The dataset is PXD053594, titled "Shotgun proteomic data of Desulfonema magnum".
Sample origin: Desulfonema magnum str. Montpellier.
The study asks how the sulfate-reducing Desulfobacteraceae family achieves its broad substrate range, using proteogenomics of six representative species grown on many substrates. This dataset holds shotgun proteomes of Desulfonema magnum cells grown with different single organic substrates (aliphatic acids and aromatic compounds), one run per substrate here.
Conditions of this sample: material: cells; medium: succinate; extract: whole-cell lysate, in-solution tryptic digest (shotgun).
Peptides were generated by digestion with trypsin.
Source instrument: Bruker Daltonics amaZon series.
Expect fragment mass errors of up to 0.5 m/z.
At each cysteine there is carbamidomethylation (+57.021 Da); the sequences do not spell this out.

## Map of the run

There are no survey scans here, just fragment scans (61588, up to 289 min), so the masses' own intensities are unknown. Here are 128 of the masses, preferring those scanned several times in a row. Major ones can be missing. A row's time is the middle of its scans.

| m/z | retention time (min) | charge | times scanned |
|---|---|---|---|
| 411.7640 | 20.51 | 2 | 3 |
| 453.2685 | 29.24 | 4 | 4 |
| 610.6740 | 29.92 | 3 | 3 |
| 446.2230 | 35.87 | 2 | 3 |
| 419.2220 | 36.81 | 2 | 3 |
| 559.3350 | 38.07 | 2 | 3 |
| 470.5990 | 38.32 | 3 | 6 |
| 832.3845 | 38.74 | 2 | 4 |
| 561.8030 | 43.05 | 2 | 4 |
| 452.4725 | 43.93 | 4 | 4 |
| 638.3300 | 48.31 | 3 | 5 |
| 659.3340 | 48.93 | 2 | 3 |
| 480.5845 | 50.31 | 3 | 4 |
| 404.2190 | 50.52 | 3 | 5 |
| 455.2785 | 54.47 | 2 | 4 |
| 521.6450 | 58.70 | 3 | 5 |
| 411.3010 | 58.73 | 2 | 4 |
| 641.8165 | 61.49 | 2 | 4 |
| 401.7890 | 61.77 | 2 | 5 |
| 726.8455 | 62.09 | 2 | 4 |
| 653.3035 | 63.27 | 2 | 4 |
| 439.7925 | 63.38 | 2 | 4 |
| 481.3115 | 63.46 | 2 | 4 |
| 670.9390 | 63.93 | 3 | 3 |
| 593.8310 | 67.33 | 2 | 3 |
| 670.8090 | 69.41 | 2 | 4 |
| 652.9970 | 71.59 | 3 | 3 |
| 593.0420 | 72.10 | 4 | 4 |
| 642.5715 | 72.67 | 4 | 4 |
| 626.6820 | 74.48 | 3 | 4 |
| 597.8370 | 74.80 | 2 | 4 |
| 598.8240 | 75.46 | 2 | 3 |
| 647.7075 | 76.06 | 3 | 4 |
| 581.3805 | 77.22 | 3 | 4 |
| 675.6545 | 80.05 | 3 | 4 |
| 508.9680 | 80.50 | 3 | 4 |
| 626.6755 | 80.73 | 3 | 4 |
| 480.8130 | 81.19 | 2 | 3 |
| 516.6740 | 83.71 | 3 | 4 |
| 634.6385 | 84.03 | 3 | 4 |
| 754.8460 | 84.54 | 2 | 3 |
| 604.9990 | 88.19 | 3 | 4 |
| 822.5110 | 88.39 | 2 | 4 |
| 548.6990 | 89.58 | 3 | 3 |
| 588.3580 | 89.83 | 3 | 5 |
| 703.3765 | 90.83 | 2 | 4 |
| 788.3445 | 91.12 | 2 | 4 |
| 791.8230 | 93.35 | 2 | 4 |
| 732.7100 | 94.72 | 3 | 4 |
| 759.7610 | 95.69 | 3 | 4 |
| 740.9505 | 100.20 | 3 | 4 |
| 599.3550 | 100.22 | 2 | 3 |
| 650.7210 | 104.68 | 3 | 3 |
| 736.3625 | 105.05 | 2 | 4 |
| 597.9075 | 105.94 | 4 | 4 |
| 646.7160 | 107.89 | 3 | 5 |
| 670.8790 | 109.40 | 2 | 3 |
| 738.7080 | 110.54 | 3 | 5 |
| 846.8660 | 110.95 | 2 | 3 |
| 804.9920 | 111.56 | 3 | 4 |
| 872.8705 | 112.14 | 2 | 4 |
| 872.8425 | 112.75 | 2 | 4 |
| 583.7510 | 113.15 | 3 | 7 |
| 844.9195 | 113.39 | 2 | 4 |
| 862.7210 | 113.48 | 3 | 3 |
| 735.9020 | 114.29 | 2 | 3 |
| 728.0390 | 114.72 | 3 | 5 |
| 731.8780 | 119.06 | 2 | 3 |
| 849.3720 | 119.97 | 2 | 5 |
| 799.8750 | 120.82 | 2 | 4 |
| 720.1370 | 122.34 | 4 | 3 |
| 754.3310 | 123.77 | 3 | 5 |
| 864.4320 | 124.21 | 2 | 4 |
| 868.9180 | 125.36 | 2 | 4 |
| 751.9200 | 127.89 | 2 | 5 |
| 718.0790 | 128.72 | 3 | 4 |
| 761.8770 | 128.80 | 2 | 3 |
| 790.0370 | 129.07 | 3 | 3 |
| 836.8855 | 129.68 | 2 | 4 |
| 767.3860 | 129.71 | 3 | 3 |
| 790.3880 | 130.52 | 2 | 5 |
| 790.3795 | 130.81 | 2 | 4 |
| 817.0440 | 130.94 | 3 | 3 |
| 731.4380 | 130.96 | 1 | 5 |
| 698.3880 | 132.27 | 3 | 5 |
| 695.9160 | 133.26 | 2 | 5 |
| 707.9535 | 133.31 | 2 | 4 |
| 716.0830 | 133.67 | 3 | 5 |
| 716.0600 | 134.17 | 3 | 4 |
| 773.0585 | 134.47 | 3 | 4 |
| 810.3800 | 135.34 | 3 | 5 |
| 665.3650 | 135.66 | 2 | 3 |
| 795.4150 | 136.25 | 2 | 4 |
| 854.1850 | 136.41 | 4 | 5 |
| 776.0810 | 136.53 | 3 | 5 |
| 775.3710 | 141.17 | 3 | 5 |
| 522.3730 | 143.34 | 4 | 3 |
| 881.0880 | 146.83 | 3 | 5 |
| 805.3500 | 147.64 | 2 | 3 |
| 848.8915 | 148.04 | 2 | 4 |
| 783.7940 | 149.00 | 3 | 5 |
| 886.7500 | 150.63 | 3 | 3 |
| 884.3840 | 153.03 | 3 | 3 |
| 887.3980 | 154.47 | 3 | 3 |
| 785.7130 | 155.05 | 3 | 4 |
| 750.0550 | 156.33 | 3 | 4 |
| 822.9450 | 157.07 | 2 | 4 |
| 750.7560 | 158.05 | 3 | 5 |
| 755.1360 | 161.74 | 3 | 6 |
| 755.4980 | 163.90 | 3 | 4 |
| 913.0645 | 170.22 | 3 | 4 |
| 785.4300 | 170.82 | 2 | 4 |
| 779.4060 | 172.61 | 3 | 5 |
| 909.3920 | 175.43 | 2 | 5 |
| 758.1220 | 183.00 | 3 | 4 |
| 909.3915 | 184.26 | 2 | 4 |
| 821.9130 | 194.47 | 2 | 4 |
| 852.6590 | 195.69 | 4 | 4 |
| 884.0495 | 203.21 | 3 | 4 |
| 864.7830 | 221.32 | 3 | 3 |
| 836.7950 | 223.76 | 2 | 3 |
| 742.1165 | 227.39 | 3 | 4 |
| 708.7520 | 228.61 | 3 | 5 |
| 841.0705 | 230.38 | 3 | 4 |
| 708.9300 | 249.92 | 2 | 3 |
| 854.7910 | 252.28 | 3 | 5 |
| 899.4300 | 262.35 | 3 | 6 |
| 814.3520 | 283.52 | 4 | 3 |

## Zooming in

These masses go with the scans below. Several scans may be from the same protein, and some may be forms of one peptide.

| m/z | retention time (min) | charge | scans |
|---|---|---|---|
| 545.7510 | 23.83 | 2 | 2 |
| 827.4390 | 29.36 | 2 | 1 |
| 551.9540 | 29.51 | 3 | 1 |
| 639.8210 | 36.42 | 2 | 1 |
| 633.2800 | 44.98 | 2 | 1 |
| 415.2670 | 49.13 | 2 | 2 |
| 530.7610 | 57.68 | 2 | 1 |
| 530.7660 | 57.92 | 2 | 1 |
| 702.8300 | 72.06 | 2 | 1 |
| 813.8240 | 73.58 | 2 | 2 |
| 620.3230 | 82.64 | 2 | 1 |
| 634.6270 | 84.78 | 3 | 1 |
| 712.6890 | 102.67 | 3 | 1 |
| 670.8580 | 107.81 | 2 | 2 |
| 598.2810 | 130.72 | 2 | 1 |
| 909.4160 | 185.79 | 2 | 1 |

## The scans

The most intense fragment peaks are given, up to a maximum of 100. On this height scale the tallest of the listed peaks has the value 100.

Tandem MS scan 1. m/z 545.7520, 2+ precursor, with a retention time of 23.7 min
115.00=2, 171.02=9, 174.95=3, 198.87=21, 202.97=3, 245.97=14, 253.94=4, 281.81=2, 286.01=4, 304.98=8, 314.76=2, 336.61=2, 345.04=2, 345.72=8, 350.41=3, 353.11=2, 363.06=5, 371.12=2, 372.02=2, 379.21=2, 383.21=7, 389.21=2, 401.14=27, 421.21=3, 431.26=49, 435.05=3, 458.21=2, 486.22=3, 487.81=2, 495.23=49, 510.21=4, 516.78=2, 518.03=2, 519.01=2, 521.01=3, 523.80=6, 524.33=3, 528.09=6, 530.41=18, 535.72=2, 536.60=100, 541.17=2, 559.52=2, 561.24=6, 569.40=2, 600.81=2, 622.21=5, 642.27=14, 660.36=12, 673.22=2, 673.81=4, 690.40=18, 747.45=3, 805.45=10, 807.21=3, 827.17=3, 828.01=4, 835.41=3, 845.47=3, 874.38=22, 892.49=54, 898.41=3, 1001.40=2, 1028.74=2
ID: TPSDCVGQAR [firm, 99%]
Assignments: 245.97 = y2, 431.26 = y4, 530.41 = y5, 690.40 = y6, 345.72 = y6(2+), 805.45 = y7, 892.49 = y8, 495.23 = y9(2+), 198.87 = b2, 401.14 = b4, 561.24 = b5, 660.36 = b6, 845.47 = b8, 874.38 = y8-H2O, 383.21 = b4-H2O, 642.27 = b6-H2O, 898.41 = b9-H2O, 171.02 = a2, 536.60 = p-H2O(2+)

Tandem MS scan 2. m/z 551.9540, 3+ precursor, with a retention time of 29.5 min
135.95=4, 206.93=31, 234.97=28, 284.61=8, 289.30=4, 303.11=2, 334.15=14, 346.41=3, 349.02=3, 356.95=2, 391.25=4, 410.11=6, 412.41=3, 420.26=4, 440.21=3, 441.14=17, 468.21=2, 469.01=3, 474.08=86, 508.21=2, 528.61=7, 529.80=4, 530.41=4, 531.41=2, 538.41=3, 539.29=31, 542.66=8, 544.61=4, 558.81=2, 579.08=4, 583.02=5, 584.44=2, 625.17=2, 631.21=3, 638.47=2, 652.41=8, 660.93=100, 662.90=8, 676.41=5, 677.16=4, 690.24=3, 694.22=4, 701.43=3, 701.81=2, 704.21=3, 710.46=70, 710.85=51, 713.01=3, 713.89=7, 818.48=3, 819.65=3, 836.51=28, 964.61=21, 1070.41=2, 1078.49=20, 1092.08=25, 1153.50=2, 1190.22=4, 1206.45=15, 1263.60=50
ID: AYVGGELKPNGGAHAGR [firm, 99%]
Assignments: 303.11 = y3, 440.21 = y4, 284.61 = y6(2+), 625.17 = y7, 836.51 = y9, 964.61 = y10, 539.29 = y11(2+), 1206.45 = y12, 1263.60 = y13, 660.93 = y14(2+), 441.14 = y14(3+), 710.46 = y15(2+), 474.08 = y15(3+), 234.97 = b2, 334.15 = b3, 391.25 = b4, 690.24 = b7, 818.48 = b8, 676.41 = b14(2+), 206.93 = a2, 135.95 = imm(Y)

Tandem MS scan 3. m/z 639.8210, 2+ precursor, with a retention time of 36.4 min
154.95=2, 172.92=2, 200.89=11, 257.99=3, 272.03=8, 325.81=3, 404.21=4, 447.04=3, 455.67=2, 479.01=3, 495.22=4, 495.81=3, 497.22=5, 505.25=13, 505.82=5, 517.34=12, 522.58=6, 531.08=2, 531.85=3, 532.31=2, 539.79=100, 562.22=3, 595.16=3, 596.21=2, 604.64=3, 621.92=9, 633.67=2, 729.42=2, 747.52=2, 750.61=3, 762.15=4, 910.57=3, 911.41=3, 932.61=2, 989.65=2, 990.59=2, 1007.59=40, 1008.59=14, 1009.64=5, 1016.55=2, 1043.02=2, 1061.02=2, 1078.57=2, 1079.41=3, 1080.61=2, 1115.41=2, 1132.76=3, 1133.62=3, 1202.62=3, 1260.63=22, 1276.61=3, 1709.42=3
ID: AEAPYDDIKEK [firm, 99%]
Assignments: 404.21 = y3, 517.34 = y4, 747.52 = y6, 910.57 = y7, 1007.59 = y8, 1078.57 = y9, 539.79 = y9(2+), 200.89 = b2, 272.03 = b3, 762.15 = b7, 257.99 = y2-H2O, 729.42 = y6-H2O, 990.59 = y8-NH3, 495.22 = y8-H2O(2+), 1115.41 = b10-NH3, 1008.59 = y8 13C

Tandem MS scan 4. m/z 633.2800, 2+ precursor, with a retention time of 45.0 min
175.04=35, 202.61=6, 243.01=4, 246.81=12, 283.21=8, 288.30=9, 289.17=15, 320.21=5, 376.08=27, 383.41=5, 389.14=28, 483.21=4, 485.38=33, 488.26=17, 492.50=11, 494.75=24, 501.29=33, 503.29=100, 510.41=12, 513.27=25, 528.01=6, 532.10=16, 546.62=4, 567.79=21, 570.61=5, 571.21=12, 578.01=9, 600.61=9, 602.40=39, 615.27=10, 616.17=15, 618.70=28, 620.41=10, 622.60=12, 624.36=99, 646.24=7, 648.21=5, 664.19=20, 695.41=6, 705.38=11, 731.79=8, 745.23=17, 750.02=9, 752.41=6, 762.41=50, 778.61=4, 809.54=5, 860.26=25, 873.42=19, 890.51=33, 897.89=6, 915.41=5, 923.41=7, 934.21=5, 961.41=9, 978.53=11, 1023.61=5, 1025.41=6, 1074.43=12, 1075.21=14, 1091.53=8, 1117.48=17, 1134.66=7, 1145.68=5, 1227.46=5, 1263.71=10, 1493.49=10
ID: MDEQCVNTIR [firm, 99%]
Assignments: 175.04 = y1, 288.30 = y2, 389.14 = y3, 503.29 = y4, 602.40 = y5, 762.41 = y6, 890.51 = y7, 510.41 = y8(2+), 1134.66 = y9, 567.79 = y9(2+), 376.08 = b3, 664.19 = b5, 1091.53 = b9, 873.42 = y7-NH3, 501.29 = y8-H2O(2+), 1117.48 = y9-NH3, 646.24 = b5-H2O, 745.23 = b6-H2O, 860.26 = b7-NH3, 961.41 = b8-NH3, 1074.43 = b9-NH3, 624.36 = p-H2O(2+)

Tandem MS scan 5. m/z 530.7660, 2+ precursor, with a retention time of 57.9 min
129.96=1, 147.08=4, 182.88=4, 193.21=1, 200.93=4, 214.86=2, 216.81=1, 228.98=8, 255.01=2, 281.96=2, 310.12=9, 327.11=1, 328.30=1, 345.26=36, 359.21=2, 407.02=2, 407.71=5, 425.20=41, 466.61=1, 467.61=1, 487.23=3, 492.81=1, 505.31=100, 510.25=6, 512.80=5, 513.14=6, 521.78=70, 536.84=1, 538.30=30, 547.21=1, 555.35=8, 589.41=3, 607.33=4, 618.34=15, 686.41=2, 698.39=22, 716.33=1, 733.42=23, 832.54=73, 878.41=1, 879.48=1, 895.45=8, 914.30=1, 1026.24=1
ID: EVVDLCPTK [firm, 99%]
Assignments: 147.08 = y1, 345.26 = y3, 505.31 = y4, 618.34 = y5, 733.42 = y6, 832.54 = y7, 487.23 = y4-H2O, 407.71 = y7-H2O(2+), 310.12 = b3-H2O, 425.20 = b4-H2O, 538.30 = b5-H2O, 698.39 = b6-H2O, 521.78 = p-H2O(2+)

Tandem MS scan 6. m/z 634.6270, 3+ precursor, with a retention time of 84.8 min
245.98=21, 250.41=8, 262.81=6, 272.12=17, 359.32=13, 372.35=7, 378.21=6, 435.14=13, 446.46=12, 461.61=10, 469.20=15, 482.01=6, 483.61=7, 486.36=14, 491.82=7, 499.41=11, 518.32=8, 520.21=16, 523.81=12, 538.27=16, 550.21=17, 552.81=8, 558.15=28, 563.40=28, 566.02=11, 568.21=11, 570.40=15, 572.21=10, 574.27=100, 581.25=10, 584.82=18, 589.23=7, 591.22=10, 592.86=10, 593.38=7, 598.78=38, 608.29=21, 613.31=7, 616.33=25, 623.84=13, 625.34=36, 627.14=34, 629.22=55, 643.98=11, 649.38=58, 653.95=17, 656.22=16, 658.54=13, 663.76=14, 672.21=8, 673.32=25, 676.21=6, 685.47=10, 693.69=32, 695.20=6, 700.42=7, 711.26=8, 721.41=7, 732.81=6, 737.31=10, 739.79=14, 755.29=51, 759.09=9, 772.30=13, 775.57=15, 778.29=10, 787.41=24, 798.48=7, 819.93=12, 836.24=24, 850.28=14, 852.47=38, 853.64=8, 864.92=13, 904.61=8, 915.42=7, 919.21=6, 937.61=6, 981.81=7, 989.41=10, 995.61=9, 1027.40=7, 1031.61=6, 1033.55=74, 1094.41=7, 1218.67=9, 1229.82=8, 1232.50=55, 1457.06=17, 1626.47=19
ID: FKFDGCPNCCVASIAR [firm, 99%]
Assignments: 245.98 = y2, 359.32 = y3, 446.46 = y4, 616.33 = y6, 469.20 = y8(2+), 574.27 = y10(2+), 1626.47 = y14, 538.27 = b4, 755.29 = b6, 378.21 = b6(2+), 852.47 = b7, 483.61 = b8(2+), 643.98 = b10(2+), 693.69 = b11(2+), 772.30 = b13(2+), 520.21 = b4-H2O, 737.31 = b6-H2O, 819.93 = b14-H2O(2+), 853.64 = b7 13C

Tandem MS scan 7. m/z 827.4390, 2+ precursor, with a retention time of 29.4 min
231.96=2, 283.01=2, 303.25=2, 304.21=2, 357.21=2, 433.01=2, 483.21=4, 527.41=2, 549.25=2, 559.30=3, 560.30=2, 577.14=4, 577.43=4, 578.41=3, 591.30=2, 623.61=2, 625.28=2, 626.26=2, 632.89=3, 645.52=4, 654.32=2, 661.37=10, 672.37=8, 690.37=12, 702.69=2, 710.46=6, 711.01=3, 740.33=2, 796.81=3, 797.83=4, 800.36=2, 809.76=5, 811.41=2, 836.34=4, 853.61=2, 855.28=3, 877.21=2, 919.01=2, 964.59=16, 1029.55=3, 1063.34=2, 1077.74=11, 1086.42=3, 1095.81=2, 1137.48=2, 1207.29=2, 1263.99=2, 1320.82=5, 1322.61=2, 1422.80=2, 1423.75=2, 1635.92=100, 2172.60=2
Same neutral mass as scan 2, in a different charge state and at about the same time. Recurring here: scan 2's b7, y3, y7, y9, y10 and y15(2+).
ID: AYVGGELKPNGGAHAGR [firm, 99%]
Assignments: 231.96 = y2, 303.25 = y3, 625.28 = y7, 836.34 = y9, 964.59 = y10, 1077.74 = y11, 1320.82 = y14, 710.46 = y15(2+), 577.43 = b6, 690.37 = b7, 1029.55 = b10, 1086.42 = b11, 1422.80 = b15, 740.33 = b16(2+), 559.30 = b6-H2O, 672.37 = b7-H2O, 549.25 = a6, 1423.75 = b15 13C

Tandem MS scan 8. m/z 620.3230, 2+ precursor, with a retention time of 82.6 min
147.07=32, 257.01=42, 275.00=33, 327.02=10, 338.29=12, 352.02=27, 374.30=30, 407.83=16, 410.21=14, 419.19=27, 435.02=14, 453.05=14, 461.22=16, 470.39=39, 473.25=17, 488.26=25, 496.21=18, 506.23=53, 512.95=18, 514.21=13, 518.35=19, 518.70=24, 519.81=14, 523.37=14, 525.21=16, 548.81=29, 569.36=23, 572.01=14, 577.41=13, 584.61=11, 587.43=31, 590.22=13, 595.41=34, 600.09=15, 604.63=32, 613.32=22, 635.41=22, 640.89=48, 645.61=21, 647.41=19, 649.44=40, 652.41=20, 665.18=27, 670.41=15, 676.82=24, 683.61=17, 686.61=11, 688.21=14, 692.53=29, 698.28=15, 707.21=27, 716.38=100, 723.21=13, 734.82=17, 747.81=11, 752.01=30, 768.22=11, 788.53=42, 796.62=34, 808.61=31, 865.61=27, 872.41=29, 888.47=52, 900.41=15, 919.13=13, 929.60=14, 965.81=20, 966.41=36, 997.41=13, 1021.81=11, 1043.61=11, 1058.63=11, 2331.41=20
ID: FGFTAENVVQK [firm, 99%]
Assignments: 147.07 = y1, 275.00 = y2, 374.30 = y3, 473.25 = y4, 587.43 = y5, 716.38 = y6, 888.47 = y8, 518.70 = y9(2+), 352.02 = b3, 453.05 = b4, 257.01 = y2-H2O, 569.36 = y5-H2O, 698.28 = y6-H2O, 435.02 = b4-H2O, 506.23 = b5-H2O, 635.41 = b6-H2O, 496.21 = a5

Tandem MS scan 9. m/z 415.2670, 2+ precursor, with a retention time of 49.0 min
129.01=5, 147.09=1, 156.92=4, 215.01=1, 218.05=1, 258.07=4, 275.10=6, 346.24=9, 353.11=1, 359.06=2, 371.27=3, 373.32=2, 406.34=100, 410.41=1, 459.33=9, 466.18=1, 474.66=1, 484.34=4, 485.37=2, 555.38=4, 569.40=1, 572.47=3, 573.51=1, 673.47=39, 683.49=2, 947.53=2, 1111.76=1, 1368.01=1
ID: GVTILAGAK [firm, 99%]
Assignments: 147.09 = y1, 275.10 = y3, 346.24 = y4, 459.33 = y5, 572.47 = y6, 673.47 = y7, 371.27 = b4, 484.34 = b5, 683.49 = b8, 406.34 = p-H2O(2+), 485.37 = b5 13C, 573.51 = y6 13C

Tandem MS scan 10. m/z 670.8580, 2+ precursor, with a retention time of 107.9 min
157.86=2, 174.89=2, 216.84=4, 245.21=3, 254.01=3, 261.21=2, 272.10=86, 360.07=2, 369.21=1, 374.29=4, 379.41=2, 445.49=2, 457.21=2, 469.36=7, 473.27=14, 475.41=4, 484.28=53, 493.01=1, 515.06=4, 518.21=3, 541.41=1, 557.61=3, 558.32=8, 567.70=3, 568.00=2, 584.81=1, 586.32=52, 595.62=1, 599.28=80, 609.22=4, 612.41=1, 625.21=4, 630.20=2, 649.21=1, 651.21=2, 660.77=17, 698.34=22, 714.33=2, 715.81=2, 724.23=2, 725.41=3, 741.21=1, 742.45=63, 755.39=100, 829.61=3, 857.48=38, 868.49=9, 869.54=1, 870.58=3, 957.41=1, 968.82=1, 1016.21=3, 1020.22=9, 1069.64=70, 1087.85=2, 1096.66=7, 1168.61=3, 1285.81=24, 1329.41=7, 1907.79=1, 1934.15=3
ID: MIEVLGVDPDPR [firm, 99%]
Assignments: 272.10 = y2, 484.28 = y4, 599.28 = y5, 698.34 = y6, 755.39 = y7, 868.49 = y8, 1096.66 = y10, 245.21 = b2, 374.29 = b3, 473.27 = b4, 586.32 = b5, 742.45 = b7, 857.48 = b8, 1069.64 = b10, 369.21 = y3-H2O, 475.41 = y9-H2O(2+), 725.41 = b7-NH3, 558.32 = a5, 829.61 = a8, 869.54 = y8 13C

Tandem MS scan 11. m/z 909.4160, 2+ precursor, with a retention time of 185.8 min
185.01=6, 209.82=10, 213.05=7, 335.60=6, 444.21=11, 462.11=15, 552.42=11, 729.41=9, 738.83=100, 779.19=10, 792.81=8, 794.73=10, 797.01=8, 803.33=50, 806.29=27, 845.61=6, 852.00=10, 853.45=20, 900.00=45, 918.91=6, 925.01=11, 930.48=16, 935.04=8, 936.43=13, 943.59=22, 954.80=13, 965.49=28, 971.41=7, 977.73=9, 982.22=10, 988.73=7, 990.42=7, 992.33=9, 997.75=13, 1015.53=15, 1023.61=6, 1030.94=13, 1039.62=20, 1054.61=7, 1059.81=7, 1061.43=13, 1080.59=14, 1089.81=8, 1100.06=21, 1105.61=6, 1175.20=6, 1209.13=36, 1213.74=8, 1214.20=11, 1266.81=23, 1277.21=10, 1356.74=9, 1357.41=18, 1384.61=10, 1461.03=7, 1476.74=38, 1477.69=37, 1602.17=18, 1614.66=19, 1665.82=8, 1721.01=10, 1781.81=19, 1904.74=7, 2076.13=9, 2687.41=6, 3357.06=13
ID: VIEPIWDWWMEEGK [firm, 99%]
Assignments: 462.11 = y4, 779.19 = y6, 965.49 = y7, 1080.59 = y8, 1266.81 = y9, 1476.74 = y11, 738.83 = y11(2+), 803.33 = y12(2+), 213.05 = b2, 552.42 = b5, 853.45 = b7, 1039.62 = b8, 1356.74 = b10, 1614.66 = b12, 444.21 = y4-H2O, 185.01 = a2, 900.00 = p-H2O(2+), 1477.69 = y11 13C

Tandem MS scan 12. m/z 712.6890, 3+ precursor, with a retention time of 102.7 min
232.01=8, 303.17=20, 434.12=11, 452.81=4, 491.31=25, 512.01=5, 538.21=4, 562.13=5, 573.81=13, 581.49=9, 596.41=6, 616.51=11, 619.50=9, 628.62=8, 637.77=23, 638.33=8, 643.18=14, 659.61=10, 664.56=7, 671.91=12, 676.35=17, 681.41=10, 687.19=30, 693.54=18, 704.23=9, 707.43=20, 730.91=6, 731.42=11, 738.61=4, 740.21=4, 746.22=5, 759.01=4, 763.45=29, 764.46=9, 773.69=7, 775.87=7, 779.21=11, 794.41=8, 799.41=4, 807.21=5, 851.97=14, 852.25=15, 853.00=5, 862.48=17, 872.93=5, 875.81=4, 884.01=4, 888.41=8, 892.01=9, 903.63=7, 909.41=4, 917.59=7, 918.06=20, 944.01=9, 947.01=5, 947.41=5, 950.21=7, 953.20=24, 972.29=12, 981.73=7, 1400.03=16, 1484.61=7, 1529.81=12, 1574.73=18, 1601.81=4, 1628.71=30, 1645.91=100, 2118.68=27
ID: LSAVHPADMPAAIVSNAGMAGR [firm, 99%]
Assignments: 232.01 = y2, 303.17 = y3, 434.12 = y4, 491.31 = y5, 562.13 = y6, 763.45 = y8, 862.48 = y9, 1628.71 = y17, 581.49 = b12(2+), 637.77 = b13(2+), 687.19 = b14(2+), 1574.73 = b16, 1645.91 = b17, 852.25 = b18(2+), 917.59 = b19(2+), 953.20 = b20(2+), 981.73 = b21(2+), 746.22 = y8-NH3, 664.56 = y14-H2O(2+), 616.51 = y19-H2O(3+), 779.21 = b16-H2O(2+), 944.01 = b20-H2O(2+), 676.35 = y7 or b7, 764.46 = y8 13C

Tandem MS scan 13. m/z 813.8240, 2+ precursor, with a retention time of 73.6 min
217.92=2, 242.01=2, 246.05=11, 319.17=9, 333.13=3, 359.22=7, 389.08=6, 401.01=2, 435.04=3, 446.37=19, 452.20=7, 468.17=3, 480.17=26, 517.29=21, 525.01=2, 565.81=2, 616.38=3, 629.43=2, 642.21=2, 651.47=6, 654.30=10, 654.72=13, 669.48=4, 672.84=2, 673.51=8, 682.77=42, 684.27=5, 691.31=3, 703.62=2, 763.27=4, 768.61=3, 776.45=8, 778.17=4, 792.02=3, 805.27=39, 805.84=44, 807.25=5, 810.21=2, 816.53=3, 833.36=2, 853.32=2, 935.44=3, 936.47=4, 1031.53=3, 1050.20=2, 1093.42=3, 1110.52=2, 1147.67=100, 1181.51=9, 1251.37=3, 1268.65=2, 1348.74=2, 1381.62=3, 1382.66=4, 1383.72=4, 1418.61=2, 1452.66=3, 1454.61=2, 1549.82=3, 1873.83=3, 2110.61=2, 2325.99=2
Relative to scan 6, the neutral mass is about 275.23 Da lighter. The peaks in common include that scan's y2, y3, y4 and y6. Moved by the same mass: that scan's b6 to 480.17 (b4 here).
ID: FDGCPNCCVASIAR [firm, 99%]
Assignments: 246.05 = y2, 359.22 = y3, 446.37 = y4, 517.29 = y5, 616.38 = y6, 776.45 = y7, 936.47 = y8, 1147.67 = y10, 654.72 = y11(2+), 682.77 = y12(2+), 480.17 = b4, 691.31 = b6, 1110.52 = b9, 1181.51 = b10, 1268.65 = b11, 1381.62 = b12, 1452.66 = b13, 833.36 = b7-H2O, 1093.42 = b9-NH3, 1251.37 = b11-NH3, 452.20 = a4, 805.27 = p-H2O(2+)

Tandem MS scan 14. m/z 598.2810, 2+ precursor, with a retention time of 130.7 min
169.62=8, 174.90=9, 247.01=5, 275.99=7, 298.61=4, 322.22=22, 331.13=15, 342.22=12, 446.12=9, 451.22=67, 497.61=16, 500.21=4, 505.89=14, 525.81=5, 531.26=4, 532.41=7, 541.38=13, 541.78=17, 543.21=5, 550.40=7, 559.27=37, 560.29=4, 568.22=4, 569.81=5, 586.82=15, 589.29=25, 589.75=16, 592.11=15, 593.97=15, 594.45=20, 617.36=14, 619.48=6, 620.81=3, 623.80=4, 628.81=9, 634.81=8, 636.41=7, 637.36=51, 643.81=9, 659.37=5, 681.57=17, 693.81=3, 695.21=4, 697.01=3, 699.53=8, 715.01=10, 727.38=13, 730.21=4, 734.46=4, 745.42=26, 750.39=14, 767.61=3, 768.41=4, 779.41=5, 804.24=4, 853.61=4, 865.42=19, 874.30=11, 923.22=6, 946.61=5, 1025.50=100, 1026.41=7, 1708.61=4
ID: GLCDLWEFR [firm, 99%]
Assignments: 322.22 = y2, 451.22 = y3, 637.36 = y4, 750.39 = y5, 865.42 = y6, 1025.50 = y7, 569.81 = y8(2+), 331.13 = b3, 446.12 = b4, 559.27 = b5, 745.42 = b6, 874.30 = b7, 541.38 = b5-H2O, 727.38 = b6-H2O, 531.26 = a5, 589.29 = p-H2O(2+), 560.29 = b5 13C, 1026.41 = y7 13C

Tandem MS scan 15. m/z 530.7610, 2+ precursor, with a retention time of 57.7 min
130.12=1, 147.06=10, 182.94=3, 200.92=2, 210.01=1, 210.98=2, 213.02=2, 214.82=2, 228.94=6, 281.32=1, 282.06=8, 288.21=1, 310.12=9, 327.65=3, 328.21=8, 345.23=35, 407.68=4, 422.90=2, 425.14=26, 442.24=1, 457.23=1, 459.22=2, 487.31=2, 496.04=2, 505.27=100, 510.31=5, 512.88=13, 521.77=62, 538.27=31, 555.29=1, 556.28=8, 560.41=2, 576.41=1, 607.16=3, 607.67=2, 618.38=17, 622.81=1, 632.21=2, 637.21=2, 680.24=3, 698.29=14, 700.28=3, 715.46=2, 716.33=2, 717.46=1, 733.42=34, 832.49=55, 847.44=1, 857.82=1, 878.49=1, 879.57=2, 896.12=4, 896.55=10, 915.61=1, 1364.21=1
The same precursor as scan 5 and at about the same time. Shared peaks include that scan's y1, y3, y4, y5, y6 and y7.
ID: EVVDLCPTK [firm, 99%]
Assignments: 147.06 = y1, 345.23 = y3, 505.27 = y4, 618.38 = y5, 733.42 = y6, 832.49 = y7, 556.28 = b5, 715.46 = y6-H2O, 310.12 = b3-H2O, 425.14 = b4-H2O, 538.27 = b5-H2O, 698.29 = b6-H2O, 896.55 = b8-H2O, 521.77 = p-H2O(2+)

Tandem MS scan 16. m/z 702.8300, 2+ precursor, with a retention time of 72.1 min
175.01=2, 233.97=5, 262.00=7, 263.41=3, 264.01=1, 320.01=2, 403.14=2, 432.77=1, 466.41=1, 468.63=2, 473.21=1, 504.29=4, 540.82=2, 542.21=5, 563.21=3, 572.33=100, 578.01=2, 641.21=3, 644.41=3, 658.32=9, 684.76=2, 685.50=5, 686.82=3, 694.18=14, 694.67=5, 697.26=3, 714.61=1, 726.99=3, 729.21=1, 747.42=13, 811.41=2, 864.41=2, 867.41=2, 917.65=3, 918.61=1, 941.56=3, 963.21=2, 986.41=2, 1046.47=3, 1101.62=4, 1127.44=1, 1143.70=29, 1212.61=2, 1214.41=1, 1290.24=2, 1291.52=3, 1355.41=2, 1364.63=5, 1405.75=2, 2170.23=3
ID: NFPEAVNETVER [firm, 99%]
Assignments: 175.01 = y1, 403.14 = y3, 504.29 = y4, 747.42 = y6, 917.65 = y8, 1046.47 = y9, 1143.70 = y10, 572.33 = y10(2+), 262.00 = b2, 658.32 = b6, 1101.62 = b10, 542.21 = b5-NH3, 641.21 = b6-NH3, 1212.61 = b11-H2O, 233.97 = a2, 694.18 = p-H2O(2+), 694.67 = p-NH3(2+), 918.61 = y8 13C

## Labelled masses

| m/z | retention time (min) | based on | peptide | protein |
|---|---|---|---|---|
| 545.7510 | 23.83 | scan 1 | TPSDCVGQAR | dsrA |
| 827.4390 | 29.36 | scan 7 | AYVGGELKPNGGAHAGR | dsrA |
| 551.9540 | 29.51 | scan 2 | AYVGGELKPNGGAHAGR | dsrA |
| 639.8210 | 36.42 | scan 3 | AEAPYDDIKEK | dsrA |
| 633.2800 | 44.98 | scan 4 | MDEQCVNTIR | tkt |
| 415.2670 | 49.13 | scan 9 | GVTILAGAK | dsrA |
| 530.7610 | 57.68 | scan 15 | EVVDLCPTK | dsrA |
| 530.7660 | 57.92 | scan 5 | EVVDLCPTK | dsrA |
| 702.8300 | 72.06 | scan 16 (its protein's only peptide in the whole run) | NFPEAVNETVER | Cytoplasmic protein (A0A975BHR0) (rests on one peptide) |
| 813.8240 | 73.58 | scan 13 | FDGCPNCCVASIAR | dsrA |
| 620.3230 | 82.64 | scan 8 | FGFTAENVVQK | tkt |
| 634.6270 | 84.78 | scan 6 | FKFDGCPNCCVASIAR | dsrA |
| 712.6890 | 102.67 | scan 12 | LSAVHPADMPAAIVSNAGMAGR | Tetrapyrrole methylase (A0A975GSZ6) |
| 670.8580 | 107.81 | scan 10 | MIEVLGVDPDPR | dsrA |
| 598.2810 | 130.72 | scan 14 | GLCDLWEFR | dsrA |
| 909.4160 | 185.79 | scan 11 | VIEPIWDWWMEEGK | dsrA |

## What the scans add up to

- Scans 1, 2, 3, 5, 6, 7, 9, 10, 11, 13, 14 and 15: 10 peptides of Sulfite reductase, dissimilatory-type, subunit alpha (dsrA, A0A975GRQ8). These scans cover residues 117-125, 173-182, 216-231, 253-269, 279-287, 324-332, 351-375 and 392-403 of its 438 residues.
- Scans 4 and 8: 2 peptides of Transketolase (tkt, A0A975GQR3). These scans cover residues 12-21 and 657-667 of its 673 residues.